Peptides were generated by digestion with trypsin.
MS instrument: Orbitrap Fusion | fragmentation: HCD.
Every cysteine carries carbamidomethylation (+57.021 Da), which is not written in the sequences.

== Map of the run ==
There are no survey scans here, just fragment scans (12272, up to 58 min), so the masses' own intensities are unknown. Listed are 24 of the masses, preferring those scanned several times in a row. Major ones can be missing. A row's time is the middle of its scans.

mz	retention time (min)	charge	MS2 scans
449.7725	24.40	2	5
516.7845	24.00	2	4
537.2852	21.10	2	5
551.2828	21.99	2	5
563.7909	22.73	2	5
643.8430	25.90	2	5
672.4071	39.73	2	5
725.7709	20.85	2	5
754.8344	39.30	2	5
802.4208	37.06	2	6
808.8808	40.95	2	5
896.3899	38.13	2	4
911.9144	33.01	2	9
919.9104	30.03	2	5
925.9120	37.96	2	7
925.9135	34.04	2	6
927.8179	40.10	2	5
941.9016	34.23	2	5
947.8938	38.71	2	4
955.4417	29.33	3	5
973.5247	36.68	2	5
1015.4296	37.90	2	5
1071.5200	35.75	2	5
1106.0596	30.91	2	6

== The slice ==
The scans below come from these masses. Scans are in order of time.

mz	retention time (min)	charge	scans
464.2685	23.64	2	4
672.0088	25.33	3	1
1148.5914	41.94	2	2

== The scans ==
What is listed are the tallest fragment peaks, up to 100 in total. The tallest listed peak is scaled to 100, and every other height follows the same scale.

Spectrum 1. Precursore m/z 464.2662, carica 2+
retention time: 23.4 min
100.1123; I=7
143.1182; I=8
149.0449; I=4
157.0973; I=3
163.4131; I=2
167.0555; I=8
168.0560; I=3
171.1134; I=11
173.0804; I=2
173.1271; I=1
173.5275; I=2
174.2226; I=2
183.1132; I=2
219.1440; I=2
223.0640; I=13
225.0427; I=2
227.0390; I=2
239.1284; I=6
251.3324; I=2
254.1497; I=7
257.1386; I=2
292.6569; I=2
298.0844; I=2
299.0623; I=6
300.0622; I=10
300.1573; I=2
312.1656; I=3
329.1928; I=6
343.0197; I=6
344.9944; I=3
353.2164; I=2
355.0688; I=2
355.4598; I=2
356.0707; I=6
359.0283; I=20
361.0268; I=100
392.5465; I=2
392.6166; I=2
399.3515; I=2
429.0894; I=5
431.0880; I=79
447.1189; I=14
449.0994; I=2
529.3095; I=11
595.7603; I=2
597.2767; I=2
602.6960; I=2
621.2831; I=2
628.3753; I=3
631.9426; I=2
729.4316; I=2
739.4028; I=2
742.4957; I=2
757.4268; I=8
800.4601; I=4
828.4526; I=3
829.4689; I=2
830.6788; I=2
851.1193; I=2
Candidates, best first: {"VAEEPVRK": "fair, 80%"}
What each peak is:
* 143.1182 = a(2)
* 171.1134 = b(2)
* 300.1573 = b(3)
* 628.3753 = y(5)
* 739.4028 = y(6)-H2O
* 757.4268 = y(6)
* 828.4526 = y(7)

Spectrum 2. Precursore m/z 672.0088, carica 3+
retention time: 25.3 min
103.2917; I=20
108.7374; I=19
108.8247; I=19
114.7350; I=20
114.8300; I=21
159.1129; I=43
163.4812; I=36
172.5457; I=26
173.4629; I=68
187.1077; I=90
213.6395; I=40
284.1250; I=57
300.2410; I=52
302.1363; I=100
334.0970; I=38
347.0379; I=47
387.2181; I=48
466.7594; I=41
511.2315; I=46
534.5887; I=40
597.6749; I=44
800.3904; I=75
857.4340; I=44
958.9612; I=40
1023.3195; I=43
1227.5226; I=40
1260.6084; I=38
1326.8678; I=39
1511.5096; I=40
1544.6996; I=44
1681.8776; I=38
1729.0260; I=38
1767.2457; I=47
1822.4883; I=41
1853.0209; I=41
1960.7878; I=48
Candidates, best first: {"SVARQVCEQLIQSHMAR selected as M+1": "speculative, 20%", "SRGQPTDAASSVADGIQTPR": "speculative, 20%", "SVARQVCEQLIQ(+0.98)SHMAR": "speculative, 5%"}
What each peak is, taking the likeliest candidate:
* 159.1129 = a(2)
* 187.1077 = b(2)
* 800.3904 = y(13)(2+)

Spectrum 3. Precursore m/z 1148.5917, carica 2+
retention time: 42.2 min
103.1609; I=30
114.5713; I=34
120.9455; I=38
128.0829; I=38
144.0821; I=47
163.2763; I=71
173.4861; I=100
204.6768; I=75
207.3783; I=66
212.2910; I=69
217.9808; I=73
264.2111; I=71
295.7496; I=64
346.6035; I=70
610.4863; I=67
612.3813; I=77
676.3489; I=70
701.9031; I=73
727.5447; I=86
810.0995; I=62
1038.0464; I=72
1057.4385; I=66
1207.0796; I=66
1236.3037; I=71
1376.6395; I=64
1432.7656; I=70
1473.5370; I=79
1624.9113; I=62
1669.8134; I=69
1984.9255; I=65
Candidates, best first: no reliable match

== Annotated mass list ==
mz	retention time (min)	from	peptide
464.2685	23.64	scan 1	VAEEPVRK (uncertain)
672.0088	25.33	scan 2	SVARQVCEQLIQSHMAR selected as M+1 (only a guess)
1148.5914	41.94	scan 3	unlabelled